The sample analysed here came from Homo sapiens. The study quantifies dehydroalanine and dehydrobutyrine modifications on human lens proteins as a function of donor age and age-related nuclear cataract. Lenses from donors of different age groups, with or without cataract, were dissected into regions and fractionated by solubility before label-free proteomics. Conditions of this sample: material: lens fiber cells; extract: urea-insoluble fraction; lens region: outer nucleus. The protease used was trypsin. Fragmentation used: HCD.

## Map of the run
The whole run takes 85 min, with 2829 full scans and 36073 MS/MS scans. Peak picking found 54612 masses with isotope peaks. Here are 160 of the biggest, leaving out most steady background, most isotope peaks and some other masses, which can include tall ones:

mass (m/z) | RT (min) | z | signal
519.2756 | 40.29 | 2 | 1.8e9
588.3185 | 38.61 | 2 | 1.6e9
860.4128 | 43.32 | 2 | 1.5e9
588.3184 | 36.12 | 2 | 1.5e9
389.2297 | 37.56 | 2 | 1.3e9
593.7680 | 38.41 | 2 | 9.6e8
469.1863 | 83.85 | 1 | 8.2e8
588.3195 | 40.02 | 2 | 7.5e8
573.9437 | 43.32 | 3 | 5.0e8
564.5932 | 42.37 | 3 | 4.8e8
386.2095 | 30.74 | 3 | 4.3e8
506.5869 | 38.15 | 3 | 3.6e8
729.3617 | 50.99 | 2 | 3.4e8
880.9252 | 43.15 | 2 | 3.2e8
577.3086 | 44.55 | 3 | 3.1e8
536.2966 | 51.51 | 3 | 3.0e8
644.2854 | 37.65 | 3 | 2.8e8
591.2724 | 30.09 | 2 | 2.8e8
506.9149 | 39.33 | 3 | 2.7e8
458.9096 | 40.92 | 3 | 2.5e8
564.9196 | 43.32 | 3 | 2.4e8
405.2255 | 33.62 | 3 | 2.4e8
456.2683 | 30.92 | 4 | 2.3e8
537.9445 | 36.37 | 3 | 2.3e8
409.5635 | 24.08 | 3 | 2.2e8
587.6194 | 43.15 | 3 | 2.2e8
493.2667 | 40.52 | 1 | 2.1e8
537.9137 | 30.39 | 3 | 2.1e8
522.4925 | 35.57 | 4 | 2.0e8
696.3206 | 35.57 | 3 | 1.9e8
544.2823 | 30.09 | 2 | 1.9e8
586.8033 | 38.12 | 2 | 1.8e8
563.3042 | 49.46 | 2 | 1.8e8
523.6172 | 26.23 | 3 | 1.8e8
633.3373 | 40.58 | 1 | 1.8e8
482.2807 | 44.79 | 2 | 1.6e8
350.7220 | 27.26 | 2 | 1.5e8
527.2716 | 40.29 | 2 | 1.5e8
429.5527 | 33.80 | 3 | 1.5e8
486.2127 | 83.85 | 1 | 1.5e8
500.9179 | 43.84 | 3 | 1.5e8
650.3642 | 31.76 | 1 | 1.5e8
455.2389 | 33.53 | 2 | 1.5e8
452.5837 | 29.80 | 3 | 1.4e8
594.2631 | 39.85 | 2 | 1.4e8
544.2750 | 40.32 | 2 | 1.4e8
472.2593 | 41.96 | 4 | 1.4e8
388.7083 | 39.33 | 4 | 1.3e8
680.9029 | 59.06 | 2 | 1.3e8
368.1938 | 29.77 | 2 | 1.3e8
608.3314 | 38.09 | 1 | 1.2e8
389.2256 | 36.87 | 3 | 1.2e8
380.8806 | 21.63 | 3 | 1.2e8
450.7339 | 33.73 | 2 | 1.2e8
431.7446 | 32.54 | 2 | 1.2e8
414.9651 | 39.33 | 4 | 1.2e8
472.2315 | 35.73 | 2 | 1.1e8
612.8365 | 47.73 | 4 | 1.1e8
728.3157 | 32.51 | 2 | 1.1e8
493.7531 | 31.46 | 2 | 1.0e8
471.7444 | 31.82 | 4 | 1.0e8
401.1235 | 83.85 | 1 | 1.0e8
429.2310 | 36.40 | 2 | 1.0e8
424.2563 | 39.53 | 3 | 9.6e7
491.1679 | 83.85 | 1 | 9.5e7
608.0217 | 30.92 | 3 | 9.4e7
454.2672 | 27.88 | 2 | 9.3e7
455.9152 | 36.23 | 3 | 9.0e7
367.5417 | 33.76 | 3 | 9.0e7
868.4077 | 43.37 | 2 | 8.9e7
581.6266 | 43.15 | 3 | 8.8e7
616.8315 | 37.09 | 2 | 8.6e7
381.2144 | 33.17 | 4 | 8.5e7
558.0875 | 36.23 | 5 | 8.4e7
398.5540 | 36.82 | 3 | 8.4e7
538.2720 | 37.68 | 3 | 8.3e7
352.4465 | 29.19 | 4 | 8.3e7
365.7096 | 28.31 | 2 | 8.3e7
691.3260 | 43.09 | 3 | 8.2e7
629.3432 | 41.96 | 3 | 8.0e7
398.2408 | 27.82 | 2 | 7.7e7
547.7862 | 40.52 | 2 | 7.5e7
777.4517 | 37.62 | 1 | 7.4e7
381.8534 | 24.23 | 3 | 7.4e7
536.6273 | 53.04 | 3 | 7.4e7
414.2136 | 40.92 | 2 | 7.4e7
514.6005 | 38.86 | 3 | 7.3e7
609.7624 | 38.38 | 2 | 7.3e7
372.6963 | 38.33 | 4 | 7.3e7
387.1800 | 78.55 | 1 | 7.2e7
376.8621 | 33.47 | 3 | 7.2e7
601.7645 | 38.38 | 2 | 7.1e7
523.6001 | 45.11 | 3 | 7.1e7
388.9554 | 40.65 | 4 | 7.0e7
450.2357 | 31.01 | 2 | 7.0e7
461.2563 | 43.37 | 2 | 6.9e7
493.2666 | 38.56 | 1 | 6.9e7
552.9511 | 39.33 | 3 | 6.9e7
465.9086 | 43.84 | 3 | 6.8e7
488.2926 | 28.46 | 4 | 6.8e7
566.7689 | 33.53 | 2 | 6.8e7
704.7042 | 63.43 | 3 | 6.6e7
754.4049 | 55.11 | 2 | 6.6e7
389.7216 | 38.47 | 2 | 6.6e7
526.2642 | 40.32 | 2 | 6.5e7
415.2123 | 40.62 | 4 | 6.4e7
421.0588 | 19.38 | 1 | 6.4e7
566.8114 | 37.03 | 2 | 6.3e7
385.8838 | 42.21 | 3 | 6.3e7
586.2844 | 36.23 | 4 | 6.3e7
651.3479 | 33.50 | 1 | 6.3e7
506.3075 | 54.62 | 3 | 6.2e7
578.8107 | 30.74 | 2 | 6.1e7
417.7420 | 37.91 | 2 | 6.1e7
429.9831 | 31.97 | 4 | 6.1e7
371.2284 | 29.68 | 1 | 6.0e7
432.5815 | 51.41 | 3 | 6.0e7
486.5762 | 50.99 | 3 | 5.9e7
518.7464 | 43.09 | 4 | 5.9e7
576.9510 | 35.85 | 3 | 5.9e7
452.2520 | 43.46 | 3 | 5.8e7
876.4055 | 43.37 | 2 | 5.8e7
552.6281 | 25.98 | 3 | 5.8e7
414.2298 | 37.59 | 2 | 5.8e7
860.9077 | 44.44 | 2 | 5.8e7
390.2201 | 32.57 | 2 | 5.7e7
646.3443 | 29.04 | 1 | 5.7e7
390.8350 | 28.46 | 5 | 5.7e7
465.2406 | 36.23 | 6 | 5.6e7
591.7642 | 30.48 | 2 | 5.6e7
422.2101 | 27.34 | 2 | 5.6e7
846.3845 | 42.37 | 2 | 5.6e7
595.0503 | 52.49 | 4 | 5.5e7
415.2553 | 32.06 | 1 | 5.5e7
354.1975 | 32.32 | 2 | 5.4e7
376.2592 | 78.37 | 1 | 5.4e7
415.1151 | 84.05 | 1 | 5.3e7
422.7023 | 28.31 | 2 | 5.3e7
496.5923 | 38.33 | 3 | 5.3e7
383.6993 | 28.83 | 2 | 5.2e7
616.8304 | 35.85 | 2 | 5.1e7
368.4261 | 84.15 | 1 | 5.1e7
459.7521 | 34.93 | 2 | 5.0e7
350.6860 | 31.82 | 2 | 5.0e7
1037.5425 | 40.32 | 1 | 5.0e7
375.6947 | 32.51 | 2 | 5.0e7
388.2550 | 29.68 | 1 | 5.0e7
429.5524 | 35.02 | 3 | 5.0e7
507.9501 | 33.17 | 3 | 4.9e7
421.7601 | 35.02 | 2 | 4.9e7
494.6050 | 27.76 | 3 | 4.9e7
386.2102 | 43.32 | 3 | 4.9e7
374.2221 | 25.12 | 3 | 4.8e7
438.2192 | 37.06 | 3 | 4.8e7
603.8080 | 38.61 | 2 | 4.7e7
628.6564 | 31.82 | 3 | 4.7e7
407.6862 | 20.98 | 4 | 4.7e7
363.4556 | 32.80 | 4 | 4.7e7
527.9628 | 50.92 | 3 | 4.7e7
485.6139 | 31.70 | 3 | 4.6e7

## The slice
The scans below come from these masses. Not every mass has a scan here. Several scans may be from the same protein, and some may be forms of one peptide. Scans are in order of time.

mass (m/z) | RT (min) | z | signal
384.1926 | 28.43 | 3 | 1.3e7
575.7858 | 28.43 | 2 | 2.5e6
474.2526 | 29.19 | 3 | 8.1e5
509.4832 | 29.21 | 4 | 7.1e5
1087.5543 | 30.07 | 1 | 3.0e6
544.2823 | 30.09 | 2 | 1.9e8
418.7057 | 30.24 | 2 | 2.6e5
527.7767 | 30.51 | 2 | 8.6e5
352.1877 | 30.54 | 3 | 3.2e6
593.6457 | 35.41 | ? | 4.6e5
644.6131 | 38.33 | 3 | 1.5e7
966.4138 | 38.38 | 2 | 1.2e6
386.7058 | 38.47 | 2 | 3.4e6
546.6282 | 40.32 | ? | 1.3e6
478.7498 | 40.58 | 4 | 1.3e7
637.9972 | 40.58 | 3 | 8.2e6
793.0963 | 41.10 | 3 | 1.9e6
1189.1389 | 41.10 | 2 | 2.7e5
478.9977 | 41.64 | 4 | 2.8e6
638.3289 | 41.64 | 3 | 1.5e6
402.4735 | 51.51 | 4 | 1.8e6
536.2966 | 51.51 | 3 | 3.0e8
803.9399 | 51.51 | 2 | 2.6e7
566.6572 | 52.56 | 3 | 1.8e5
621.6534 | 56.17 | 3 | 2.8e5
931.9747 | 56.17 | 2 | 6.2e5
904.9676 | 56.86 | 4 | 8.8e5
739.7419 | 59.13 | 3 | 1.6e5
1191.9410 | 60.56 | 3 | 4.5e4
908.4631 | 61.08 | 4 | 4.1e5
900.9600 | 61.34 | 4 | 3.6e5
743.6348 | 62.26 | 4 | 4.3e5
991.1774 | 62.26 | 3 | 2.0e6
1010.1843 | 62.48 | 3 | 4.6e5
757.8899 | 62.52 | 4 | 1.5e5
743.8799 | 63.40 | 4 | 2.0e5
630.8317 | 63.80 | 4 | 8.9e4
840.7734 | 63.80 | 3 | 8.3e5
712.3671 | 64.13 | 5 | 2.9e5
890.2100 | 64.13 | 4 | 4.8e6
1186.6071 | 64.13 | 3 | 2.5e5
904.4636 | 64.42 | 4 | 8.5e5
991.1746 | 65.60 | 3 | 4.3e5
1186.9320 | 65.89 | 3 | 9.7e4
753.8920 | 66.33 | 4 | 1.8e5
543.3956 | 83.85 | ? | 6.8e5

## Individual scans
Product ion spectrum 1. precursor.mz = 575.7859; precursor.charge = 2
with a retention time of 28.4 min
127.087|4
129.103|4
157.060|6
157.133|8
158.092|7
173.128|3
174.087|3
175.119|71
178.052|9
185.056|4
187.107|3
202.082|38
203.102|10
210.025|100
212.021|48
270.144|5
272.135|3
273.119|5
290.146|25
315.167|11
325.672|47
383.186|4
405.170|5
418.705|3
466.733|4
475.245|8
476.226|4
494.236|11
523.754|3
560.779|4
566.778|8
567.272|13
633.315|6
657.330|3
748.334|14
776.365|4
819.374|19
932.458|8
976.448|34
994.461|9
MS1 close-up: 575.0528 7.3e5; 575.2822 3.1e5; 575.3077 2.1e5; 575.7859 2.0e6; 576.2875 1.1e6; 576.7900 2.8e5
Hits: {"SNLADRGFDR": 0.99}
Protein: Beta-crystallin B1 (CRYBB1, P53674)
Fragment assignments: 158.09 y1-NH3 | 174.09 a2 | 175.12 y1 | 185.06 b2-NH3 | 202.08 b2 | 272.14 y2-H2O | 273.12 y2-NH3 | 290.15 y2 | 315.17 b3 | 325.67 y5(2+) | 383.19 y6(2+) | 418.71 y7(2+) | 466.73 y8-NH3(2+) | 475.25 y8(2+) | 476.23 y4-H2O | 494.24 y4 | 523.75 y9-NH3(2+) | 566.78 precursor-H2O(2+) | 567.27 precursor-NH3(2+) | 633.32 y5-NH3 | 657.33 b6 | 748.33 y6-NH3 | 819.37 y7-NH3 | 932.46 y8-NH3 | 976.45 b9

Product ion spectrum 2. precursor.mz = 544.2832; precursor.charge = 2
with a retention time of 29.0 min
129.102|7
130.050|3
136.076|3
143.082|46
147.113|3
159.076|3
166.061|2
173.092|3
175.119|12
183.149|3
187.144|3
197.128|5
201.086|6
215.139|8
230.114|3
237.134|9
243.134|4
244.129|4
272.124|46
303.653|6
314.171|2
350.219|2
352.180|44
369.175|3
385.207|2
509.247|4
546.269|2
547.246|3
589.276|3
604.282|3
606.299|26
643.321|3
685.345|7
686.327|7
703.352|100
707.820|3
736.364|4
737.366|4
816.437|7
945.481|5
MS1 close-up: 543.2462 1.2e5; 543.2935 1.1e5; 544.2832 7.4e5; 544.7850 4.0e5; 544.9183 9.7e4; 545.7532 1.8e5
Hits: {"AAELPPGNYR": 0.99}
Protein: Beta-crystallin B1 (CRYBB1, P53674)
Fragment assignments: 136.08 imm. Y | 143.08 b2 | 173.09 AE-CO internal | 175.12 y1 | 201.09 AE internal | 215.14 EL-CO internal | 243.13 EL internal | 244.13 a3 | 272.12 b3 | 303.65 y5(2+) | 314.17 AEL internal | 352.18 y6(2+) | 385.21 b4 | 509.25 y4 | 589.28 y5-NH3 | 606.30 y5 | 686.33 y6-NH3 | 703.35 y6 | 816.44 y7 | 945.48 y8

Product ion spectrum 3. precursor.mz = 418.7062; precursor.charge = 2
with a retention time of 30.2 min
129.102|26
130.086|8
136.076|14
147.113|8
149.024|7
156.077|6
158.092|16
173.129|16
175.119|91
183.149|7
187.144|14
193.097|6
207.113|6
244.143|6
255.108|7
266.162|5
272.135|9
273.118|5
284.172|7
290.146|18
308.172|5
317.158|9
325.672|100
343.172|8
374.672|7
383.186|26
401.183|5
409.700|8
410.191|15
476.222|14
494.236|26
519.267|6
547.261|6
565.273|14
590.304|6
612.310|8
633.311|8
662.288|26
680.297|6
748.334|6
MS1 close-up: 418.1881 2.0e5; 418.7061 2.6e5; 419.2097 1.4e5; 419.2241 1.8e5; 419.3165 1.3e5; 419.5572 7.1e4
Against scan 1, this peptide measures about 314.16 Da lighter. Recurring here: scan 1's y1, y2, y4, y5(2+) and y6(2+). Moved by the same mass: scan 1's b6 to 343.17 (b3 here), b9 to 662.29 (b6 here).
Hits: {"ADRGFDR": 0.98}
Protein: Beta-crystallin B1 (CRYBB1, P53674)
Fragment assignments: 158.09 y1-NH3 | 175.12 y1 | 272.14 y2-H2O | 273.12 y2-NH3 | 290.15 y2 | 317.16 y5-NH3(2+) | 325.67 y5(2+) | 343.17 b3 | 374.67 y6-NH3(2+) | 383.19 y6(2+) | 409.70 precursor-H2O(2+) | 410.19 precursor-NH3(2+) | 476.22 y4-H2O | 494.24 y4 | 519.27 a5 | 547.26 b5 | 633.31 y5-NH3 | 662.29 b6 | 748.33 y6-NH3

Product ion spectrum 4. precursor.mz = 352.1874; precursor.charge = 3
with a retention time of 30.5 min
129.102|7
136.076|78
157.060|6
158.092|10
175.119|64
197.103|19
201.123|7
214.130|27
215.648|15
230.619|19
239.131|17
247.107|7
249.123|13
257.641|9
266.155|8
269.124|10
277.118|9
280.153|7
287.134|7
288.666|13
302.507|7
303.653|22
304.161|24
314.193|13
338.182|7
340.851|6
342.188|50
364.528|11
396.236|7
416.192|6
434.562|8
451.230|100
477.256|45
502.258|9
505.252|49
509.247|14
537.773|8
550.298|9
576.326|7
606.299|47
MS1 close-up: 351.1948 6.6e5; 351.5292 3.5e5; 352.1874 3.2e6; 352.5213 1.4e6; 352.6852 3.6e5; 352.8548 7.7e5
Hits: {"GRQYVFER": 0.99}
Protein: Beta-crystallin B3 (CRYBB3, P26998)
Fragment assignments: 136.08 imm. Y | 158.09 y1-NH3 | 175.12 y1 | 197.10 b2-NH3 | 214.13 b2 | 249.12 FE-CO internal | 277.12 FE internal | 287.13 y2-NH3 | 304.16 y2 | 314.19 a3 | 342.19 b3 | 451.23 y3 | 477.26 a4 | 505.25 b4 | 550.30 y4

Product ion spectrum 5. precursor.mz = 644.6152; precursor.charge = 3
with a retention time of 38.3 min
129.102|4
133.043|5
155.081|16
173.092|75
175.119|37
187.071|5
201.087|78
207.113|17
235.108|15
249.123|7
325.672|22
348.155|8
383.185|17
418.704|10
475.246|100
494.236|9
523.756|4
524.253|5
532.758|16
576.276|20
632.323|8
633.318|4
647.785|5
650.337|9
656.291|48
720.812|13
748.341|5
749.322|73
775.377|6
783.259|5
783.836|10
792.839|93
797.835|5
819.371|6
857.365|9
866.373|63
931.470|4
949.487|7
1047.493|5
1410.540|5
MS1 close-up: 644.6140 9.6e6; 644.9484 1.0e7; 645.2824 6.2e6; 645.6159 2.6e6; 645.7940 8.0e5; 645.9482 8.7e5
Compared with scan 1, this peptide measures about 781.27 Da heavier. Shared peaks include scan 1's y1, y4, y5(2+), y6(2+), y7(2+) and y8(2+).
Hits: {"AEFSGEC[+57.0215]SN[+0.9840]LADRGFDR": 0.99}
Protein: Beta-crystallin B1 (CRYBB1, P53674)
Fragment assignments: 133.04 imm. C(cam) | 173.09 a2 | 175.12 y1 | 187.07 GE internal | 201.09 b2 | 207.11 FS-CO internal | 235.11 FS internal | 325.67 y5(2+) | 348.16 b3 | 383.19 y6(2+) | 418.70 y7(2+) | 475.25 y8(2+) | 494.24 y4 | 523.76 y9-H2O(2+) | 524.25 y9-H2O(2+) isotope | 532.76 y9(2+) | 576.28 y10(2+) | 632.32 y5-H2O | 650.34 y5 | 656.29 y11(2+) | 720.81 y12(2+) | 748.34 y6-NH3 | 749.32 y13(2+) | 783.84 y14-H2O(2+) | 792.84 y14(2+) | 819.37 y7-NH3 | 857.37 y15-H2O(2+) | 866.37 y15(2+) | 931.47 y8-H2O | 949.49 y8 | 1047.49 y9-NH3

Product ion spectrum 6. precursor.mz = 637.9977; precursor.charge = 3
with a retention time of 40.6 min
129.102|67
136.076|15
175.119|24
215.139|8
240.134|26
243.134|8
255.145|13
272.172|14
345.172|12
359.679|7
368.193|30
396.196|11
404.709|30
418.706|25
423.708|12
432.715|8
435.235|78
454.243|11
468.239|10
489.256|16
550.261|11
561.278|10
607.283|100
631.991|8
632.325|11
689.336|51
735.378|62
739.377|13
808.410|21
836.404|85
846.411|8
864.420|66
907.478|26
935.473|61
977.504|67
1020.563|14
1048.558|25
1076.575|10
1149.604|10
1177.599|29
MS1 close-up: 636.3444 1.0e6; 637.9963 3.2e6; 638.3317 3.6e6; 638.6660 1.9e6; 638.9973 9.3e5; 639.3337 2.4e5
Hits: {"AFRGEQFVLEKGDYPR": 0.99}
Protein: Beta-crystallin B3 (CRYBB3, P26998)
Fragment assignments: 136.08 imm. Y | 175.12 y1 | 215.14 LE-CO internal | 243.13 LE internal | 255.15 y2-NH3 | 272.17 y2 | 345.17 b6(2+) | 359.68 y6-NH3(2+) | 368.19 y6(2+) | 418.71 b7(2+) | 423.71 y7-H2O(2+) | 432.72 y7(2+) | 435.24 y3 | 468.24 b8(2+) | 489.26 y8(2+) | 550.26 y4 | 561.28 b5 | 607.28 y5 | 631.99 precursor-H2O(3+) | 632.33 precursor-NH3(3+) | 689.34 b6 | 735.38 y6 | 739.38 b13(2+) | 808.41 a7 | 836.40 b7 | 846.41 y7-H2O | 864.42 y7 | 907.48 a8 | 935.47 b8 | 977.50 y8 | 1020.56 a9 | 1048.56 b9 | 1076.58 y9 | 1149.60 a10 | 1177.60 b10

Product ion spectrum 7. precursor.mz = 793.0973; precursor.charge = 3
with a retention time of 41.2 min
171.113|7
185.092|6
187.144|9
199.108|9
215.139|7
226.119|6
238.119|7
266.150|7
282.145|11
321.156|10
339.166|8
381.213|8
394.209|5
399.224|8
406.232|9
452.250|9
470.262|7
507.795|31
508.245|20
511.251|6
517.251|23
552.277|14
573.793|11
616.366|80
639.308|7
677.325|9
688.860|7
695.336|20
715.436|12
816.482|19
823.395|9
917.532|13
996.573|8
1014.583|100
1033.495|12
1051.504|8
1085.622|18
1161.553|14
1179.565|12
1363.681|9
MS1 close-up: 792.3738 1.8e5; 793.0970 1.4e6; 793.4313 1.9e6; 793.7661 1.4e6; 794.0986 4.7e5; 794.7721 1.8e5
Hits: {"GAPPAGTSPSPGTTLAPTTVPITSAK": 0.99}
Protein: Beta-crystallin B1 (CRYBB1, P53674)
Fragment assignments: 171.11 PT-CO internal | 185.09 SP internal | 187.14 TL-CO internal | 199.11 PT internal | 215.14 TL internal | 226.12 b3 | 266.15 APP internal | 282.15 PSP internal | 339.17 PSPG internal | 394.21 b5 | 399.22 PTTV internal | 406.23 y4 | 470.26 PGTTL internal | 507.80 y10(2+) | 511.25 PPAGTS internal | 552.28 b7 | 616.37 y6 | 639.31 b8 | 715.44 y7 | 816.48 y8 | 823.40 b10 | 917.53 y9 | 996.57 y10-H2O | 1014.58 y10 | 1085.62 y11 | 1161.55 b14-H2O | 1179.57 b14 | 1363.68 b16

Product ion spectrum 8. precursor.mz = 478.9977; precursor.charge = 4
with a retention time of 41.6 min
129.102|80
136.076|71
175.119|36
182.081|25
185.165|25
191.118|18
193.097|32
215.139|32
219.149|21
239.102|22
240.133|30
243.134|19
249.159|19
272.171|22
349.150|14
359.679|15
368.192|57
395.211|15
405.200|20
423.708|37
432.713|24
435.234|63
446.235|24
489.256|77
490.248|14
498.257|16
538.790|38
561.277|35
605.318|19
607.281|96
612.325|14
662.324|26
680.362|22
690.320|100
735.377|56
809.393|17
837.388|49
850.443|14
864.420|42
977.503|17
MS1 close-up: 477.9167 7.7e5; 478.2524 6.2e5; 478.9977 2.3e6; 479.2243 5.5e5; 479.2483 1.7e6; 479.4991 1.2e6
Compared with scan 6, this peptide measures about 0.99 Da heavier. Recurring here: scan 6's y3, y5, y6, y6(2+), y7, y7(2+), y8 and y8(2+). Shifted by that mass: scan 6's b6 to 690.32, b7 to 837.39.
Hits: {"AFRGEQ[+0.9840]FVLEKGDYPR": 0.99}
Protein: Beta-crystallin B3 (CRYBB3, P26998)
Fragment assignments: 136.08 imm. Y | 175.12 y1 | 191.12 a2 | 215.14 LE-CO internal | 243.13 LE internal | 272.17 y2 | 359.68 y6-NH3(2+) | 368.19 y6(2+) | 423.71 y7-H2O(2+) | 432.71 y7(2+) | 435.23 y3 | 489.26 y8(2+) | 538.79 y9(2+) | 561.28 b5 | 607.28 y5 | 612.33 y10(2+) | 662.32 a6 | 690.32 b6 | 735.38 y6 | 809.39 a7 | 837.39 b7 | 864.42 y7 | 977.50 y8

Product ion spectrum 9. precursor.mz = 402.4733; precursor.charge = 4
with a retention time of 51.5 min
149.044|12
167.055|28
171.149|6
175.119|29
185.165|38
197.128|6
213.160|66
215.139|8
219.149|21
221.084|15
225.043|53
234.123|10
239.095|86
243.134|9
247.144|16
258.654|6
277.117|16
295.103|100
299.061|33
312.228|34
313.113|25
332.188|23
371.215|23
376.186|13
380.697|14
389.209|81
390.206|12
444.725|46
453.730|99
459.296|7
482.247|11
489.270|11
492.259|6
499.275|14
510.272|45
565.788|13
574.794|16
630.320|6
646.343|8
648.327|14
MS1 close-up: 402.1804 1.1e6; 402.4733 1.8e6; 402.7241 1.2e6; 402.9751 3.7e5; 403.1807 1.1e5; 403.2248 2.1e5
Hits: {"LVVFELENFQGRR": 0.99}
Protein: Beta-crystallin B1 (CRYBB1, P53674)
Fragment assignments: 175.12 y1 | 185.17 a2 | 213.16 b2 | 215.14 EL-CO internal | 219.15 VF-CO internal | 243.13 EL internal | 247.14 VF internal | 258.65 y4(2+) | 277.12 FE internal | 312.23 b3 | 332.19 y5(2+) | 371.22 y3-NH3 | 376.19 VFE internal | 380.70 y6-NH3(2+) | 389.21 y6(2+) | 444.73 y7-H2O(2+) | 453.73 y7(2+) | 459.30 b4 | 489.27 VFEL internal | 499.28 y4-NH3 | 510.27 y8(2+) | 565.79 y9-H2O(2+) | 574.79 y9(2+) | 646.34 y5-NH3 | 648.33 y10(2+)

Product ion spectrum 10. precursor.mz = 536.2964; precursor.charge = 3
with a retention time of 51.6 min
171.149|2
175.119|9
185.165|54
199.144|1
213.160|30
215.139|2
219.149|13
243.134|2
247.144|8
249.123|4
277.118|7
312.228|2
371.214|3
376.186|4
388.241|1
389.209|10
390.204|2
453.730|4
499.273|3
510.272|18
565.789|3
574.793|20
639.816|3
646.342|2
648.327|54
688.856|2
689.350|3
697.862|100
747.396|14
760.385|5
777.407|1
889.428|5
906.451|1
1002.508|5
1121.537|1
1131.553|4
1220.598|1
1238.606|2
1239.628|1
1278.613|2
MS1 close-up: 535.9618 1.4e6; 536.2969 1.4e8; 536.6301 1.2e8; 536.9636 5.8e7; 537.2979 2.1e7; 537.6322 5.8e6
Same neutral mass as scan 9, in a different charge state and at about the same time. Recurring here: scan 9's b2, b3, y1, y6(2+), y7(2+), y8(2+), y9(2+) and y10(2+).
Hits: {"LVVFELENFQGRR": 0.99}
Protein: Beta-crystallin B1 (CRYBB1, P53674)
Fragment assignments: 171.15 VV-CO internal | 175.12 y1 | 185.17 a2 | 199.14 VV internal | 213.16 b2 | 215.14 EL-CO internal | 219.15 VF-CO internal | 243.13 EL internal | 247.14 VF internal | 249.12 FE-CO internal | 277.12 FE internal | 312.23 b3 | 371.21 y3-NH3 | 376.19 VFE internal | 388.24 y3 | 389.21 y6(2+) | 390.20 FEL internal | 453.73 y7(2+) | 499.27 y4-NH3 | 510.27 y8(2+) | 565.79 y9-H2O(2+) | 574.79 y9(2+) | 639.82 y10-NH3(2+) | 646.34 y5-NH3 | 648.33 y10(2+) | 688.86 y11-H2O(2+) | 689.35 y11-NH3(2+) | 697.86 y11(2+) | 747.40 y12(2+) | 760.39 y6-NH3 | 777.41 y6 | 889.43 y7-NH3 | 906.45 y7 | 1002.51 y8-NH3 | 1131.55 y9-NH3 | 1278.61 y10-NH3

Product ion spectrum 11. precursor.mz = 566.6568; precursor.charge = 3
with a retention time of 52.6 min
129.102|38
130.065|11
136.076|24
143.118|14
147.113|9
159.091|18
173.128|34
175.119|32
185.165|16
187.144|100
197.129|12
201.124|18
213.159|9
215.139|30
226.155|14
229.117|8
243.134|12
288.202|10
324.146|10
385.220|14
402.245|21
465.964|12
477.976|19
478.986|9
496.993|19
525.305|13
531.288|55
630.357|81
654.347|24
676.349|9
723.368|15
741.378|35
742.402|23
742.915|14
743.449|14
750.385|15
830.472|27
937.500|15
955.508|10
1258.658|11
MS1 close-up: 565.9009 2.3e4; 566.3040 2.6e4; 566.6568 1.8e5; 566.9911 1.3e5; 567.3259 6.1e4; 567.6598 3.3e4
Hits: {"TLPKGQ[+0.9840]LESIVENIR": 0.95}
Protein: ATP-dependent 6-phosphofructokinase, liver type (PFKL, P17858)
Fragment assignments: 173.13 SI-CO internal | 175.12 y1 | 185.17 IV-CO internal | 187.14 a2 | 197.13 b2-H2O | 201.12 SI internal | 213.16 IV internal | 215.14 b2 | 226.16 PK internal | 229.12 VE internal | 243.13 Q[+0.9840]L internal | 288.20 y2 | 385.22 y3-NH3 | 402.25 y3 | 525.31 PKGQ[+0.9840]L internal | 531.29 y4 | 630.36 y5 | 654.35 PKGQ[+0.9840]LE internal | 742.40 y13(2+) | 830.47 y7 | 937.50 b9-H2O | 955.51 b9 | 1258.66 y11

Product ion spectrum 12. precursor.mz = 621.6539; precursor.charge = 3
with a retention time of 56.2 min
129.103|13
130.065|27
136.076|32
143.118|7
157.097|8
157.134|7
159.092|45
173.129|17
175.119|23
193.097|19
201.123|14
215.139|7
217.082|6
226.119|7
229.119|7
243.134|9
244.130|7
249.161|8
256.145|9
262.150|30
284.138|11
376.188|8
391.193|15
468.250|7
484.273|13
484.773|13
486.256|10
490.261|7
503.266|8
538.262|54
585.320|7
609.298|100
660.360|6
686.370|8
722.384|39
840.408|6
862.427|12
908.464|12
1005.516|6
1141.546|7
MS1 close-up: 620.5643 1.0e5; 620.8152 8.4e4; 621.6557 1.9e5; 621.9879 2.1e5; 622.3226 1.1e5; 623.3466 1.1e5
Hits: {"VGSIQ[+0.9840]VESGPWLAFESR": 0.95}
Protein: Beta-crystallin B3 (CRYBB3, P26998)
Fragment assignments: 129.10 a2 | 157.10 b2 | 159.09 imm. W | 173.13 SI-CO internal | 175.12 y1 | 201.12 SI internal | 215.14 IQ[+0.9840]-CO internal | 217.08 ES internal | 226.12 b3-H2O | 229.12 Q[+0.9840]V internal | 243.13 IQ[+0.9840] internal | 244.13 b3 | 256.15 PW-CO internal | 262.15 y2 | 284.14 PW internal | 391.19 y3 | 468.25 b5-H2O | 486.26 b5 | 503.27 y8(2+) | 538.26 y4 | 585.32 b6 | 609.30 y5 | 722.38 y6 | 840.41 b9-H2O | 908.46 y7 | 1005.52 y8 | 1141.55 b11

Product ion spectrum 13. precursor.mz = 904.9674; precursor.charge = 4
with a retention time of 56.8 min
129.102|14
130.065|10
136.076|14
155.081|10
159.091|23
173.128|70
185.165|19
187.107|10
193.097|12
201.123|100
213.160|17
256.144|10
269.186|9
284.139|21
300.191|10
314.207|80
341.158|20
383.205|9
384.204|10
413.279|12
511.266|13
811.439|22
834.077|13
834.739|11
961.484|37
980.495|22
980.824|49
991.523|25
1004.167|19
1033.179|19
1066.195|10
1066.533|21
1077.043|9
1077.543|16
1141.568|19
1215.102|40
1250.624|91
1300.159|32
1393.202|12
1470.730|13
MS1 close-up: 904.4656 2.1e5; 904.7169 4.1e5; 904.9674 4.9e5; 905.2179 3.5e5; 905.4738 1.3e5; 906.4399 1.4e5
Hits: none found

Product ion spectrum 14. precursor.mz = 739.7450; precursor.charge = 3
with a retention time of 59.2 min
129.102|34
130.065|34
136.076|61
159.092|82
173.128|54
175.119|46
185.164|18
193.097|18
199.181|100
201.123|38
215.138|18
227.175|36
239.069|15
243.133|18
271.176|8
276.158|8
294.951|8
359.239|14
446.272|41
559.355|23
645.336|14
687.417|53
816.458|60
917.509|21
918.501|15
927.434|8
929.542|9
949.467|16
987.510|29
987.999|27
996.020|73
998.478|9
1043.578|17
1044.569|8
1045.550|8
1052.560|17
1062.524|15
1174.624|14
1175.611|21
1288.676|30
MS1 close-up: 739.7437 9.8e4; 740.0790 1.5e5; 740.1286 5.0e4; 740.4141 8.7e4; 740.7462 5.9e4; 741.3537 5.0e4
Hits: {"IIYIREQ[+0.9840]WANLEQLSAIR": 0.95}
Protein: Spectrin beta chain, non-erythrocytic 1 (SPTBN1, Q01082)
Fragment assignments: 136.08 imm. Y | 159.09 imm. W | 173.13 LS-CO internal | 175.12 y1 | 199.18 a2 | 201.12 LS internal | 215.14 LE-CO internal | 227.18 b2 | 243.13 LE internal | 271.18 y2-NH3 | 359.24 y3 | 446.27 y4 | 559.36 y5 | 687.42 y6 | 816.46 y7 | 917.51 b7 | 929.54 y8 | 987.51 y16-NH3(2+) | 996.02 y16(2+) | 1043.58 y9 | 1052.56 y17(2+) | 1174.62 b9 | 1288.68 b10

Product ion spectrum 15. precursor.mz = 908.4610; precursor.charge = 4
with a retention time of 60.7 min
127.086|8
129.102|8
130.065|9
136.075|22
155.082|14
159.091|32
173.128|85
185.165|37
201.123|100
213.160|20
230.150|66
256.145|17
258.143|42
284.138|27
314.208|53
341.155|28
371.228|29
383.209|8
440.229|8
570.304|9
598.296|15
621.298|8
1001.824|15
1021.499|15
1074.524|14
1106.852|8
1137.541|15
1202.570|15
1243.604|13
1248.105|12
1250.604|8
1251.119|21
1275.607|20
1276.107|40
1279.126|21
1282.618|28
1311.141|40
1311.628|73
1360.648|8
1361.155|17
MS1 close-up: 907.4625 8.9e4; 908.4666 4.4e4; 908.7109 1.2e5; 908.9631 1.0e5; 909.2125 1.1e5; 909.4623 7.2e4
Hits: {"SIIVSAGPWVAFEQSNFRGEM[+15.9949]FILEK[+57.0215]GEYPR": 0.20, "SIIVSAGPWVAFEQSNFRGEM[+15.9949]FILE[+57.0215]KGEYPR": 0.05, "SIIVSAGPWVAFEQSNFRGE[+57.0215]M[+15.9949]FILEKGEYPR": 0.05, "none of these": 0.70}
Protein: Beta-crystallin B1 (CRYBB1, P53674), if the peptide is right
Fragment assignments (best match): 127.09 GP-CO internal | 136.08 imm. Y | 155.08 GP internal | 159.09 imm. W | 173.13 a2 | 185.17 IV-CO internal | 201.12 b2 | 213.16 IV internal | 256.15 PW-CO internal | 258.14 VSA internal | 284.14 PW internal | 314.21 b3 | 371.23 IVSA internal | 383.21 PWV internal | 440.23 GPWV internal | 621.30 y5 | 1001.82 y24(3+) | 1021.50 y16-NH3(2+) | 1137.54 y18(2+) | 1243.60 y20-CH4SO(2+) | 1275.61 y20(2+) | 1276.11 y20(2+) isotope | 1279.13 y21-CH4SO(2+) | 1311.14 y21(2+) | 1360.65 y22(2+) | 1361.16 y22(2+) isotope

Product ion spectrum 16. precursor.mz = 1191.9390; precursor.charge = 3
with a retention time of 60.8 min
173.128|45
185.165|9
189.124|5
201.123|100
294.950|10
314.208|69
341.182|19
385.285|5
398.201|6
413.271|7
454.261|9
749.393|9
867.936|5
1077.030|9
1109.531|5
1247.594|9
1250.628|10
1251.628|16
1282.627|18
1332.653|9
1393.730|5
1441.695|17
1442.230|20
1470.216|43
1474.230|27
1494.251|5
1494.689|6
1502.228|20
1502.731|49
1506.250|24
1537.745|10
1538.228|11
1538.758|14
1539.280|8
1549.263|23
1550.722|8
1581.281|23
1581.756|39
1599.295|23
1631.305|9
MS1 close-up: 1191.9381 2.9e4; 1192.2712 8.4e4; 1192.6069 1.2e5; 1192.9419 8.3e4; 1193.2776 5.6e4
Hits: {"SIIVSAGPWVAFEQSNFRGEM[+15.9949]FILEKGEYPR": 0.35, "none of these": 0.65}
Protein: Beta-crystallin B1 (CRYBB1, P53674), if the peptide is right
Fragment assignments: 173.13 a2 | 201.12 b2 | 314.21 b3 | 413.27 b4 | 749.39 y6 | 1282.63 y21(2+) | 1502.23 y25(2+) | 1502.73 y25(2+) isotope | 1537.75 y26(2+)

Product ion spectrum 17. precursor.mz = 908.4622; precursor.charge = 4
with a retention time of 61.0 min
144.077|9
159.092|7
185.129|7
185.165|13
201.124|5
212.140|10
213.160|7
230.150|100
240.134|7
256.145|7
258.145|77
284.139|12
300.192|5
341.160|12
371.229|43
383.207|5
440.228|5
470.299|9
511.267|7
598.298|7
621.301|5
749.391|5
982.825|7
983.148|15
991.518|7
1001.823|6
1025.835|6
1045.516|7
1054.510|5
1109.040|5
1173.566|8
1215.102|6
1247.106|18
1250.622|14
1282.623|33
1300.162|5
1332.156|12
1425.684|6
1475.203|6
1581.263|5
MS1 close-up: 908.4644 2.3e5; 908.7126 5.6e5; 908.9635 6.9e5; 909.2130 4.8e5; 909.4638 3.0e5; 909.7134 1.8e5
Hits: {"[+57.0215]-SIIVSAGPWVAFEQSNFRGEM[+15.9949]FILEKGEYPR": 0.40, "none of these": 0.60}
Protein: Beta-crystallin B1 (CRYBB1, P53674), if the peptide is right
Fragment assignments: 159.09 imm. W | 185.17 IV-CO internal | 213.16 IV internal | 230.15 a2 | 240.13 b2-H2O | 256.15 PW-CO internal | 258.15 b2 | 284.14 PW internal | 300.19 IVS internal | 341.16 GPW internal | 371.23 b3 | 383.21 PWV internal | 440.23 GPWV internal | 470.30 b4 | 621.30 y5 | 749.39 y6 | 982.83 y24(3+) | 991.52 y8 | 1001.82 y25(3+) | 1054.51 y27(3+) | 1109.04 y18(2+) | 1173.57 y19(2+) | 1215.10 y20-CH4SO(2+) | 1247.11 y20(2+) | 1250.62 y21-CH4SO(2+) | 1282.62 y21(2+) | 1300.16 y22-CH4SO(2+) | 1332.16 y22(2+) | 1581.26 y27(2+)

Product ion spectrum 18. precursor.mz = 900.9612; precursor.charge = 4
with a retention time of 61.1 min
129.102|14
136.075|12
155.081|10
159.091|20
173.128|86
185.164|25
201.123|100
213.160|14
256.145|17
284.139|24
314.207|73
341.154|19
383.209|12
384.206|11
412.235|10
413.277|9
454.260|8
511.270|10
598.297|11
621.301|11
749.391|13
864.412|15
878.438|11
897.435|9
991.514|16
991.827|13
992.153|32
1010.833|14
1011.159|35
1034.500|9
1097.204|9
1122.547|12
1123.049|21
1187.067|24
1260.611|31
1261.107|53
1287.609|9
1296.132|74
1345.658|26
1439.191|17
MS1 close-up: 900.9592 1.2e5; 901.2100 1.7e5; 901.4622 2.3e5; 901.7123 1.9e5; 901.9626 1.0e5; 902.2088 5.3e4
Hits: not identified

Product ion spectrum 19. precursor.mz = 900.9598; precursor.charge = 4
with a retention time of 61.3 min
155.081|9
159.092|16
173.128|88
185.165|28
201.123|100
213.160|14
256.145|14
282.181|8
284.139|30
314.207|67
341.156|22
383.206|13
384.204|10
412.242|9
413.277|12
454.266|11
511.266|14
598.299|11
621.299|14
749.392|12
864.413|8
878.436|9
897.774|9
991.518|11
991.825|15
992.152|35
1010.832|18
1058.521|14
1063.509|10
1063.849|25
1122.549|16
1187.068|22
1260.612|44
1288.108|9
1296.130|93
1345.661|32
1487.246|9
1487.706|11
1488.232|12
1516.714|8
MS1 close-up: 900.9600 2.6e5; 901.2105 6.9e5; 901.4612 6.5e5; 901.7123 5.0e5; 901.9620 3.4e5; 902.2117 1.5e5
Hits: no reliable match

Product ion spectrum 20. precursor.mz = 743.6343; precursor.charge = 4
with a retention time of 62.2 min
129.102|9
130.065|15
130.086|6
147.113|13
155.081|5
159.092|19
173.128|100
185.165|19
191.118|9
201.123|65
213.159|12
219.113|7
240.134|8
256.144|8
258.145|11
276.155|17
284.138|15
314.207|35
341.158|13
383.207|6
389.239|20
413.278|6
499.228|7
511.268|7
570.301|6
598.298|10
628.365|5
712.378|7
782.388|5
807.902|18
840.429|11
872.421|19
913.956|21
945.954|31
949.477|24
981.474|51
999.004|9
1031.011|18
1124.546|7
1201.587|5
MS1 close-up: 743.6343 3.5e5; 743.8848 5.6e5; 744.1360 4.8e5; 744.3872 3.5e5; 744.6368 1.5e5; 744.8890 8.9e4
Hits: {"SIIVSAGPWVAFEQSNFRGEM[+15.9949]FILEK": 0.90}
Protein: Beta-crystallin B1 (CRYBB1, P53674)
Fragment assignments: 129.10 y1-H2O | 130.09 y1-NH3 | 147.11 y1 | 155.08 GP internal | 159.09 imm. W | 173.13 a2 | 185.17 IV-CO internal | 191.12 AF-CO internal | 201.12 b2 | 213.16 IV internal | 219.11 AF internal | 256.14 PW-CO internal | 258.15 y2-H2O | 276.16 y2 | 284.14 PW internal | 314.21 b3 | 341.16 GPW internal | 383.21 PWV internal | 389.24 y3 | 413.28 b4 | 628.37 b7 | 807.90 y13(2+) | 872.42 y14(2+) | 913.96 y15-CH4SO(2+) | 945.95 y15(2+) | 949.48 y16-CH4SO(2+) | 981.47 y16(2+) | 999.00 y17-CH4SO(2+) | 1031.01 y17(2+)

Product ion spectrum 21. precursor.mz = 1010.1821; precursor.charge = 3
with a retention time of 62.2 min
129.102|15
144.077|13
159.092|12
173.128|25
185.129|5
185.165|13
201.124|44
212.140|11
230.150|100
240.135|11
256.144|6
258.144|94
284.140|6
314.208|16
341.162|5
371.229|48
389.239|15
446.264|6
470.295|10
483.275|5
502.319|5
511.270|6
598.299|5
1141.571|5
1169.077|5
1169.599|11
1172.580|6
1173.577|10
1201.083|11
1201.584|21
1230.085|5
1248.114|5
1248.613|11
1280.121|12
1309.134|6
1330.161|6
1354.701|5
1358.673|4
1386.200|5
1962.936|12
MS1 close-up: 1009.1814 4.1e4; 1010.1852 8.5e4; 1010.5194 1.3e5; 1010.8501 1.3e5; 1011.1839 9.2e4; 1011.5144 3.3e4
Hits: {"[+57.0215]-SIIVSAGPWVAFEQSNFRGEM[+15.9949]FILEK": 0.25, "[+57.0215]-SIIVSAGPW[+15.9949]VAFEQSNFRGEMFILEK": 0.05, "[+57.0215]-SIIVSAGP[+15.9949]WVAFEQSNFRGEMFILEK": 0.05, "none of these": 0.65}
Protein: Beta-crystallin B1 (CRYBB1, P53674), if the peptide is right
Fragment assignments (best match): 129.10 y1-H2O | 159.09 imm. W | 230.15 a2 | 240.14 b2-H2O | 256.14 PW-CO internal | 258.14 b2 | 284.14 PW internal | 341.16 GPW internal | 371.23 b3 | 389.24 y3 | 470.30 b4 | 502.32 y4 | 1172.58 y19(2+) | 1201.08 y20(2+) | 1201.58 y20(2+) isotope | 1248.11 y22-CH4SO(2+) | 1248.61 y22-CH4SO(2+) isotope | 1280.12 y22(2+) | 1386.20 y24(2+)

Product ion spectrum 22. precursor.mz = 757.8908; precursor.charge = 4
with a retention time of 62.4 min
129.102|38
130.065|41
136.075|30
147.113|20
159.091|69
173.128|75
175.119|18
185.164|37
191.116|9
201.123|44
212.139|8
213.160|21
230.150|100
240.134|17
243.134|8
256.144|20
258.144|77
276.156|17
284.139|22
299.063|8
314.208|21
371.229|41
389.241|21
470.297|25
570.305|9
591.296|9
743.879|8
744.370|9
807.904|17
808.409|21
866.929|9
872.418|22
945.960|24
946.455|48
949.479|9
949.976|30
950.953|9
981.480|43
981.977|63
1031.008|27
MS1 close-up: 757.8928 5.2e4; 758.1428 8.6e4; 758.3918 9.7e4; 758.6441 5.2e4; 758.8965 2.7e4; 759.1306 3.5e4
Hits: unknown

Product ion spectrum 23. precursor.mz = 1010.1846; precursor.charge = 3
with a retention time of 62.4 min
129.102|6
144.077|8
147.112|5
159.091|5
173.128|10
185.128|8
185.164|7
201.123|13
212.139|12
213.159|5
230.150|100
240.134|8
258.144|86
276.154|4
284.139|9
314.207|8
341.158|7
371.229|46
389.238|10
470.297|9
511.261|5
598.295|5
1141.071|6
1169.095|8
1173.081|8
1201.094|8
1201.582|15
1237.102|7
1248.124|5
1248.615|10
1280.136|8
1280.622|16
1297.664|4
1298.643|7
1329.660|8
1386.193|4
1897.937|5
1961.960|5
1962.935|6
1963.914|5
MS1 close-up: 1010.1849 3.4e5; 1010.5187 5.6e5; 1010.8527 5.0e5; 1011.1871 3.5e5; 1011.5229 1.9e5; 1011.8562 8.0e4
Hits: {"[+57.0215]-SIIVSAGPWVAFEQSNFRGEM[+15.9949]FILEK": 0.35, "none of these": 0.65}
Protein: Beta-crystallin B1 (CRYBB1, P53674), if the peptide is right
Fragment assignments: 129.10 y1-H2O | 147.11 y1 | 159.09 imm. W | 185.16 IV-CO internal | 213.16 IV internal | 230.15 a2 | 240.13 b2-H2O | 258.14 b2 | 276.15 y2 | 284.14 PW internal | 341.16 GPW internal | 371.23 b3 | 389.24 y3 | 470.30 b4 | 1201.09 y20(2+) | 1248.12 y22-CH4SO(2+) | 1248.62 y22-CH4SO(2+) isotope | 1280.14 y22(2+) | 1329.66 y23(2+) | 1386.19 y24(2+) | 1897.94 y16-CH4SO | 1961.96 y16

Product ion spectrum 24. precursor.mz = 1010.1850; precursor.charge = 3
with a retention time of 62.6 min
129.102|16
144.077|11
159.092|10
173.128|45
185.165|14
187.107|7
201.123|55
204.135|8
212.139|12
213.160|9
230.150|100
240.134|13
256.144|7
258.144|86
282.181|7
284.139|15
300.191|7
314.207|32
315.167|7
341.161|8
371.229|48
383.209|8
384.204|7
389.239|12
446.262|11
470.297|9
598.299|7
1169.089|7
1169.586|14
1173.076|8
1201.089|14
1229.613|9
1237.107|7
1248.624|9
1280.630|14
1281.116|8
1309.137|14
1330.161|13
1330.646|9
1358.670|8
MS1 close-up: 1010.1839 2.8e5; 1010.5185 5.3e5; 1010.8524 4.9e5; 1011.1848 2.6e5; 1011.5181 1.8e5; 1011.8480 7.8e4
Hits: {"[+57.0215]-SIIVSAGPWVAFEQSNFRGEM[+15.9949]FILEK": 0.35, "none of these": 0.65}
Protein: Beta-crystallin B1 (CRYBB1, P53674), if the peptide is right
Fragment assignments: 129.10 y1-H2O | 159.09 imm. W | 185.17 IV-CO internal | 187.11 VS internal | 213.16 IV internal | 230.15 a2 | 240.13 b2-H2O | 256.14 PW-CO internal | 258.14 b2 | 282.18 IVS-H2O internal | 284.14 PW internal | 300.19 IVS internal | 315.17 VSAG internal | 341.16 GPW internal | 371.23 b3 | 383.21 PWV internal | 389.24 y3 | 470.30 b4 | 1169.09 y20-CH4SO(2+) | 1169.59 y20-CH4SO(2+) isotope | 1201.09 y20(2+)

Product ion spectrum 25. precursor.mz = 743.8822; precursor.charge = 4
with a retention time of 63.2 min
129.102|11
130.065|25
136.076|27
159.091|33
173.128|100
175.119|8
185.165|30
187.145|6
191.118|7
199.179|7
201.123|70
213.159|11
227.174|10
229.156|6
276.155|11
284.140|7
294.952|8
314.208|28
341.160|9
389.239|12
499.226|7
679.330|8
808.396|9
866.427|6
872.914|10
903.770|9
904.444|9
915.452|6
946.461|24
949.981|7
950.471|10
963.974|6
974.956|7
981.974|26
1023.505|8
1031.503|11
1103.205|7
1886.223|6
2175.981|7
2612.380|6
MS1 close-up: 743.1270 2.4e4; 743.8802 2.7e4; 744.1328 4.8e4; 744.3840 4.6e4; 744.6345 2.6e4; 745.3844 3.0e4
Hits: {"SIIVSAGPWVAFEQSN[+0.9840]FRGEM[+15.9949]FILEK": 0.45, "SIIVSAGPWVAFEQ[+0.9840]SNFRGEM[+15.9949]FILEK": 0.40, "none of these": 0.15}
Protein: Beta-crystallin B1 (CRYBB1, P53674)
Fragment assignments (best match): 129.10 y1-H2O | 159.09 imm. W | 173.13 a2 | 185.17 IV-CO internal | 199.18 II-CO internal | 201.12 b2 | 213.16 IV internal | 227.17 II internal | 276.16 y2 | 284.14 PW internal | 314.21 b3 | 341.16 GPW internal | 389.24 y3 | 808.40 y13(2+) | 872.91 y14(2+) | 981.97 y16(2+) | 1031.50 y17(2+)

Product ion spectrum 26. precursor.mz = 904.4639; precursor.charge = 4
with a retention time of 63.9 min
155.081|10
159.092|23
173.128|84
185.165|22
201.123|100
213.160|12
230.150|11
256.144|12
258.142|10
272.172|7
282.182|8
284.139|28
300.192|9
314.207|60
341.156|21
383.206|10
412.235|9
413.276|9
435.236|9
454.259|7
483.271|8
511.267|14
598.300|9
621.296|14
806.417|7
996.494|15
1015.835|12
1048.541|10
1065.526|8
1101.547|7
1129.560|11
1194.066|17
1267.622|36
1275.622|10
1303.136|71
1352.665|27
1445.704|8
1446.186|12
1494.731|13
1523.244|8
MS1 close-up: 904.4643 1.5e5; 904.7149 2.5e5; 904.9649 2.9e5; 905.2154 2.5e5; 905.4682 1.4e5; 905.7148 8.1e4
Relative to scan 20, the neutral mass is about 643.32 Da heavier. Recurring here: that scan's b2, b3 and b4. Shifted by that mass, divided by the ion's charge: scan 20's y13(2+) to 1129.56 (y18(2+) here), y14(2+) to 1194.07 (y19(2+) here), y15(2+) to 1267.62 (y20(2+) here), y16(2+) to 1303.14 (y21(2+) here), y17(2+) to 1352.67 (y22(2+) here).
Hits: {"SIIVSAGPWVAFEQSNFRGEMFILEK[+57.0215]GEYPR": 0.70, "none of these": 0.30}
Protein: Beta-crystallin B1 (CRYBB1, P53674), if the peptide is right
Fragment assignments: 155.08 GP internal | 159.09 imm. W | 173.13 a2 | 185.17 IV-CO internal | 201.12 b2 | 213.16 IV internal | 256.14 PW-CO internal | 272.17 y2 | 282.18 IVS-H2O internal | 284.14 PW internal | 300.19 IVS internal | 314.21 b3 | 383.21 PWV internal | 413.28 b4 | 435.24 y3 | 621.30 y5 | 806.42 y6 | 996.49 y24(3+) | 1048.54 y8 | 1065.53 y17(2+) | 1129.56 y18(2+) | 1194.07 y19(2+) | 1267.62 y20(2+) | 1275.62 b23-NH3(2+) | 1303.14 y21(2+) | 1352.67 y22(2+) | 1445.70 y23(2+)

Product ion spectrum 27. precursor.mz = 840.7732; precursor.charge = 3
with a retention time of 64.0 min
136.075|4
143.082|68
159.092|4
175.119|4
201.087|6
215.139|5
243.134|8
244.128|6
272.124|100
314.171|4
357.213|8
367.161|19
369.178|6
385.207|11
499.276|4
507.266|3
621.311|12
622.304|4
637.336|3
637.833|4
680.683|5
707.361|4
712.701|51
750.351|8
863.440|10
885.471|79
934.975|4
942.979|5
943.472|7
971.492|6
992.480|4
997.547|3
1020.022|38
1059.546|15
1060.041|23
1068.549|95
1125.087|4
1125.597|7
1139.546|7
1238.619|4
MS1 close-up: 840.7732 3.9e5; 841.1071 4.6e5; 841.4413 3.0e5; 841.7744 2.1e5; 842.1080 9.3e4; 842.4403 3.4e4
Relative to scan 2, this peptide measures about 1432.75 Da heavier. The peaks in common include that scan's b2, b3, b4 and y1. Moved by the same mass, divided by the ion's charge: scan 2's y5(2+) to 1020.02 (y17(2+) here), y6(2+) to 1068.55 (y18(2+) here).
Hits: {"AAELPPGN[+0.9840]YRLVVFELENFQGR": 0.99}
Protein: Beta-crystallin B1 (CRYBB1, P53674)
Fragment assignments: 136.08 imm. Y | 143.08 b2 | 175.12 y1 | 201.09 AE internal | 215.14 EL-CO internal | 243.13 EL internal | 244.13 a3 | 272.12 b3 | 314.17 AEL internal | 357.21 a4 | 367.16 PPGN[+0.9840] internal | 385.21 b4 | 507.27 y4 | 621.31 y5 | 750.35 y6 | 863.44 y7 | 885.47 y14(2+) | 942.98 y15(2+) | 943.47 y15(2+) isotope | 971.49 y16(2+) | 992.48 y8 | 1020.02 y17(2+) | 1059.55 y18-H2O(2+) | 1060.04 y18-NH3(2+) | 1068.55 y18(2+) | 1125.09 y19(2+) | 1125.60 y19(2+) isotope | 1139.55 y9 | 1238.62 y10

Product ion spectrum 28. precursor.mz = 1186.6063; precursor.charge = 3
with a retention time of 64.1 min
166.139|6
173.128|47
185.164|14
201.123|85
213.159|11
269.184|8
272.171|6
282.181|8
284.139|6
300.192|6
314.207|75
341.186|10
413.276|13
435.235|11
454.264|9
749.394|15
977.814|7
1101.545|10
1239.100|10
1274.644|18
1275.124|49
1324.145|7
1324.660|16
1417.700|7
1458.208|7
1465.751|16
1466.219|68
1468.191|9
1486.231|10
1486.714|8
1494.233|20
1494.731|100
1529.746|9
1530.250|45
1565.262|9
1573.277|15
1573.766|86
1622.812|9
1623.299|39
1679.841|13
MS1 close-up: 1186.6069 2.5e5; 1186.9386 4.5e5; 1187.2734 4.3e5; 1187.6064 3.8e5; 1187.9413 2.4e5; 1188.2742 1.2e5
Relative to scan 20, the neutral mass is about 586.29 Da heavier. Recurring here: scan 20's b2, b3 and b4. Shifted by that mass, divided by the ion's charge: that scan's y15(2+) to 1239.10 (y20(2+) here), y17(2+) to 1324.15 (y22(2+) here).
Hits: {"SIIVSAGPWVAFEQSNFRGEMFILEKGEYPR": 0.90}
Protein: Beta-crystallin B1 (CRYBB1, P53674)
Fragment assignments: 173.13 a2 | 185.16 IV-CO internal | 201.12 b2 | 213.16 IV internal | 272.17 y2 | 282.18 IVS-H2O internal | 284.14 PW internal | 300.19 IVS internal | 314.21 b3 | 413.28 b4 | 435.24 y3 | 749.39 y6 | 1239.10 y20(2+) | 1275.12 b23-H2O(2+) | 1324.15 y22(2+) | 1494.23 y25(2+) | 1494.73 y12-NH3 | 1529.75 y26(2+)

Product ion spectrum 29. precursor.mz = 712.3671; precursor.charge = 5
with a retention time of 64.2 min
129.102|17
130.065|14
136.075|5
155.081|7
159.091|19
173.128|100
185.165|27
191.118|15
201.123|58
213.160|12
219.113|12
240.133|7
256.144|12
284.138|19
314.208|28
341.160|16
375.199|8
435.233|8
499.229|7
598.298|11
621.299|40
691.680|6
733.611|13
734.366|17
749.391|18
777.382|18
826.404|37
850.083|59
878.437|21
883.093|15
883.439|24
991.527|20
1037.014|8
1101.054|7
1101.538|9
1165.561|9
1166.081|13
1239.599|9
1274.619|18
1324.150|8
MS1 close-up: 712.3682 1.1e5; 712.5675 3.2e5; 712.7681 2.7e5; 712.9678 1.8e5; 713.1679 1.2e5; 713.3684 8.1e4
Same neutral mass as scan 28, at another charge and at about the same time. The peaks in common include scan 28's b2, b3, y3, y6 and y22(2+).
Hits: {"SIIVSAGPWVAFEQSNFRGEMFILEKGEYPR": 0.90}
Protein: Beta-crystallin B1 (CRYBB1, P53674)
Fragment assignments: 136.08 imm. Y | 155.08 GP internal | 159.09 imm. W | 173.13 a2 | 185.17 IV-CO internal | 191.12 AF-CO internal | 201.12 b2 | 213.16 IV internal | 219.11 AF internal | 256.14 PW-CO internal | 284.14 PW internal | 314.21 b3 | 341.16 GPW internal | 375.20 y6(2+) | 435.23 y3 | 621.30 y5 | 691.68 y17(3+) | 734.37 y18(3+) | 749.39 y6 | 777.38 y19(3+) | 826.40 y20(3+) | 850.08 y21(3+) | 878.44 y7 | 883.09 y22(3+) | 991.53 y8 | 1037.01 y17(2+) | 1101.05 y18(2+) | 1165.56 y19(2+) | 1274.62 y21(2+) | 1324.15 y22(2+)

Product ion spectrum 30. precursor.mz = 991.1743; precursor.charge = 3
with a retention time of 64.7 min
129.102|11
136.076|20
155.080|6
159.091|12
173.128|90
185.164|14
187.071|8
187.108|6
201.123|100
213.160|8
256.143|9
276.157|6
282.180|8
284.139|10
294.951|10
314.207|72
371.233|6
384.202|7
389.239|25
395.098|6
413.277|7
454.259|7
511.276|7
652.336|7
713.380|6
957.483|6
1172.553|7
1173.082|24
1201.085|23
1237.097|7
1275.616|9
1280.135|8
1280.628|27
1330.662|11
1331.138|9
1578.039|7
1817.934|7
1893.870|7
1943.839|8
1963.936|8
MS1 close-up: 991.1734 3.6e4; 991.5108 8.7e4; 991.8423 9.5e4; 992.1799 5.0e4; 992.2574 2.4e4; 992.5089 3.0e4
Hits: {"SIIVSAGPWVAFEQSNFRGEM[+15.9949]FILEK": 0.30, "SIIVSAGPW[+15.9949]VAFEQSNFRGEMFILEK": 0.05, "SIIVSAGP[+15.9949]WVAFEQSNFRGEMFILEK": 0.05, "none of these": 0.60}
Protein: Beta-crystallin B1 (CRYBB1, P53674), if the peptide is right
Fragment assignments (best match): 129.10 y1-H2O | 155.08 GP internal | 159.09 imm. W | 173.13 a2 | 185.16 IV-CO internal | 187.07 GE internal | 187.11 VS internal | 201.12 b2 | 213.16 IV internal | 256.14 PW-CO internal | 276.16 y2 | 284.14 PW internal | 314.21 b3 | 371.23 y3-H2O | 389.24 y3 | 413.28 b4 | 1172.55 y19(2+) | 1201.09 y20(2+) | 1280.14 y22(2+)

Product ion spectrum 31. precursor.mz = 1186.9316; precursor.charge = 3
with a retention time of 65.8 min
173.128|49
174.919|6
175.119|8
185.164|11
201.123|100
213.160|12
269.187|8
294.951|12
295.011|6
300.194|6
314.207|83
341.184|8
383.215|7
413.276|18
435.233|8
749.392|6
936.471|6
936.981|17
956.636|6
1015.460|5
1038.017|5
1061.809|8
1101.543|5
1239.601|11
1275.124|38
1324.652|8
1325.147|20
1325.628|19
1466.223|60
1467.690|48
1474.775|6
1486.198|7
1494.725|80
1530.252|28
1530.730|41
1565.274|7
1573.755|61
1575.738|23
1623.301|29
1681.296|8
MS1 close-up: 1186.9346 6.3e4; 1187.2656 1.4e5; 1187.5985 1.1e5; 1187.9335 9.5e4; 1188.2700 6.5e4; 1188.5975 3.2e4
Hits: {"SIIVSAGPWVAFEQSN[+0.9840]FRGEMFILEKGEYPR": 0.50, "SIIVSAGPWVAFEQ[+0.9840]SNFRGEMFILEKGEYPR": 0.25, "none of these": 0.25}
Protein: Beta-crystallin B1 (CRYBB1, P53674), if the peptide is right
Fragment assignments (best match): 173.13 a2 | 175.12 y1 | 185.16 IV-CO internal | 201.12 b2 | 213.16 IV internal | 300.19 IVS internal | 314.21 b3 | 413.28 b4 | 435.23 y3 | 749.39 y6 | 936.47 y15(2+) | 1101.54 y18(2+) | 1239.60 y20(2+) | 1275.12 y21(2+) | 1324.65 y22(2+) | 1325.15 y22(2+) isotope | 1466.22 y24(2+) | 1486.20 y25-NH3(2+) | 1494.73 y25(2+) | 1530.25 y26(2+) | 1573.76 y27(2+) | 1623.30 y28(2+)

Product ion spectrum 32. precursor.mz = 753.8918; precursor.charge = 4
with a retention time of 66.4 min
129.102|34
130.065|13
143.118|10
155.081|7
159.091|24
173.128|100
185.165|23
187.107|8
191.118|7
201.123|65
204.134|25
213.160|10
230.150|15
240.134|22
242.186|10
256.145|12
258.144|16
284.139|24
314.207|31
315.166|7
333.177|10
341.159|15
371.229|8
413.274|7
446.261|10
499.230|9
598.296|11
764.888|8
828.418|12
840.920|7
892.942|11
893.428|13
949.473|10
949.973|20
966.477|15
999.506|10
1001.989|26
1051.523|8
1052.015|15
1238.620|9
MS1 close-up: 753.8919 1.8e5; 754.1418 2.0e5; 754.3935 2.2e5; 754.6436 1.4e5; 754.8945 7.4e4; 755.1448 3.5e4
Hits: {"SIIVSAGPWVAFEQSNFRGEMFILEK[+57.0215]": 0.35, "none of these": 0.65}
Protein: Beta-crystallin B1 (CRYBB1, P53674), if the peptide is right
Fragment assignments: 155.08 GP internal | 159.09 imm. W | 173.13 a2 | 185.17 IV-CO internal | 187.11 y1-NH3 | 201.12 b2 | 204.13 y1 | 213.16 IV internal | 240.13 VSA-H2O internal | 256.15 PW-CO internal | 258.14 VSA internal | 284.14 PW internal | 314.21 b3 | 315.17 y2-H2O | 333.18 y2 | 341.16 GPW internal | 371.23 IVSA internal | 413.27 b4 | 446.26 y3 | 828.42 y13(2+) | 892.94 y14(2+) | 949.47 y7-NH3 | 966.48 y15(2+) | 1001.99 y16(2+) | 1051.52 y17(2+)

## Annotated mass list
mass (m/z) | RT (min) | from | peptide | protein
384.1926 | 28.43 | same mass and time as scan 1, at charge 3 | SNLADRGFDR | CRYBB1
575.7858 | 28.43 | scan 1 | SNLADRGFDR | CRYBB1
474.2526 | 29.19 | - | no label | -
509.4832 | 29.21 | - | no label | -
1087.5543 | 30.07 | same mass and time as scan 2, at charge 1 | AAELPPGNYR | CRYBB1
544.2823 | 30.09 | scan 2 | AAELPPGNYR | CRYBB1
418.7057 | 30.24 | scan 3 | ADRGFDR | CRYBB1
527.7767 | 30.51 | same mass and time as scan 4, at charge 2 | GRQYVFER | CRYBB3
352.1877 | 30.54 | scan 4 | GRQYVFER | CRYBB3
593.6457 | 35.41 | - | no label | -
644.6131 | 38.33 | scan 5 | AEFSGEC[+57.0215]SN[+0.9840]LADRGFDR | CRYBB1
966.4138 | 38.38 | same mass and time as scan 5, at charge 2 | AEFSGEC[+57.0215]SN[+0.9840]LADRGFDR | CRYBB1
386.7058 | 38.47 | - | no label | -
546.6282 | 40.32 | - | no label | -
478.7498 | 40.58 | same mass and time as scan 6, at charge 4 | AFRGEQFVLEKGDYPR | CRYBB3
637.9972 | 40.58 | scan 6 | AFRGEQFVLEKGDYPR | CRYBB3
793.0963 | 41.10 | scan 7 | GAPPAGTSPSPGTTLAPTTVPITSAK | CRYBB1
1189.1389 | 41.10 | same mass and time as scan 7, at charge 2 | GAPPAGTSPSPGTTLAPTTVPITSAK | CRYBB1
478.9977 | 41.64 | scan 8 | AFRGEQ[+0.9840]FVLEKGDYPR | CRYBB3
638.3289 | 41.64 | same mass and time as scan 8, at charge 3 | AFRGEQ[+0.9840]FVLEKGDYPR | CRYBB3
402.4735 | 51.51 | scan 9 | LVVFELENFQGRR | CRYBB1
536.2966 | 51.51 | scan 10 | LVVFELENFQGRR | CRYBB1
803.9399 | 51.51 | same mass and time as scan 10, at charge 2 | LVVFELENFQGRR | CRYBB1
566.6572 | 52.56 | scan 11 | TLPKGQ[+0.9840]LESIVENIR | PFKL
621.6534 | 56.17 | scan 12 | VGSIQ[+0.9840]VESGPWLAFESR | CRYBB3
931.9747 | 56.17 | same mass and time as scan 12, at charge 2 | VGSIQ[+0.9840]VESGPWLAFESR | CRYBB3
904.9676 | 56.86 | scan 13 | no label | -
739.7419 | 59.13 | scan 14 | IIYIREQ[+0.9840]WANLEQLSAIR | SPTBN1
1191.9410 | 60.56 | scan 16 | SIIVSAGPWVAFEQSNFRGEM[+15.9949]FILEKGEYPR (only a guess) | CRYBB1, if the peptide is right
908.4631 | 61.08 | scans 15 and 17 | [+57.0215]-SIIVSAGPWVAFEQSNFRGEM[+15.9949]FILEKGEYPR (only a guess) | CRYBB1, if the peptide is right
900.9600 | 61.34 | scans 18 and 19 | no label | -
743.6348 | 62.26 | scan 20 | SIIVSAGPWVAFEQSNFRGEM[+15.9949]FILEK | CRYBB1
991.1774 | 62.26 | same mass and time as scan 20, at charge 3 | SIIVSAGPWVAFEQSNFRGEM[+15.9949]FILEK | CRYBB1
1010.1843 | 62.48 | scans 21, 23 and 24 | [+57.0215]-SIIVSAGPWVAFEQSNFRGEM[+15.9949]FILEK (only a guess) | CRYBB1, if the peptide is right
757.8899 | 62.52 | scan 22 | no label | -
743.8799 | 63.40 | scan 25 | SIIVSAGPWVAFEQSN[+0.9840]FRGEM[+15.9949]FILEK (site uncertain) | CRYBB1
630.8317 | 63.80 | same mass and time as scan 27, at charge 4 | AAELPPGN[+0.9840]YRLVVFELENFQGR | CRYBB1
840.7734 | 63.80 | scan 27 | AAELPPGN[+0.9840]YRLVVFELENFQGR | CRYBB1
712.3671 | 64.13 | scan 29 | SIIVSAGPWVAFEQSNFRGEMFILEKGEYPR | CRYBB1
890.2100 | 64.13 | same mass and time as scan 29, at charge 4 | SIIVSAGPWVAFEQSNFRGEMFILEKGEYPR | CRYBB1
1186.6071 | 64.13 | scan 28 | SIIVSAGPWVAFEQSNFRGEMFILEKGEYPR | CRYBB1
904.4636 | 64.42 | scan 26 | SIIVSAGPWVAFEQSNFRGEMFILEK[+57.0215]GEYPR (uncertain) | CRYBB1, if the peptide is right
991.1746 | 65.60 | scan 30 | SIIVSAGPWVAFEQSNFRGEM[+15.9949]FILEK (only a guess) | CRYBB1, if the peptide is right
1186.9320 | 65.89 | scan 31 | SIIVSAGPWVAFEQSN[+0.9840]FRGEMFILEKGEYPR (only a guess) | CRYBB1, if the peptide is right
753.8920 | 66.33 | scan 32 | SIIVSAGPWVAFEQSNFRGEMFILEK[+57.0215] (only a guess) | CRYBB1, if the peptide is right
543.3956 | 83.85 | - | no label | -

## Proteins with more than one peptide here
- Scans 1, 2, 3, 5, 7, 9, 10, 20, 25, 27, 28 and 29: 9 peptides of Beta-crystallin B1 (CRYBB1, P53674). These scans cover residues 25-90 and 93-123 of its 252 residues. Scans 15, 16, 17, 21, 23, 24, 26, 30, 31 and 32 may belong here too.
- Scans 4, 6, 8 and 12: 3 peptides of Beta-crystallin B3 (CRYBB3, P26998). These scans cover residues 56-88 and 168-175 of its 211 residues.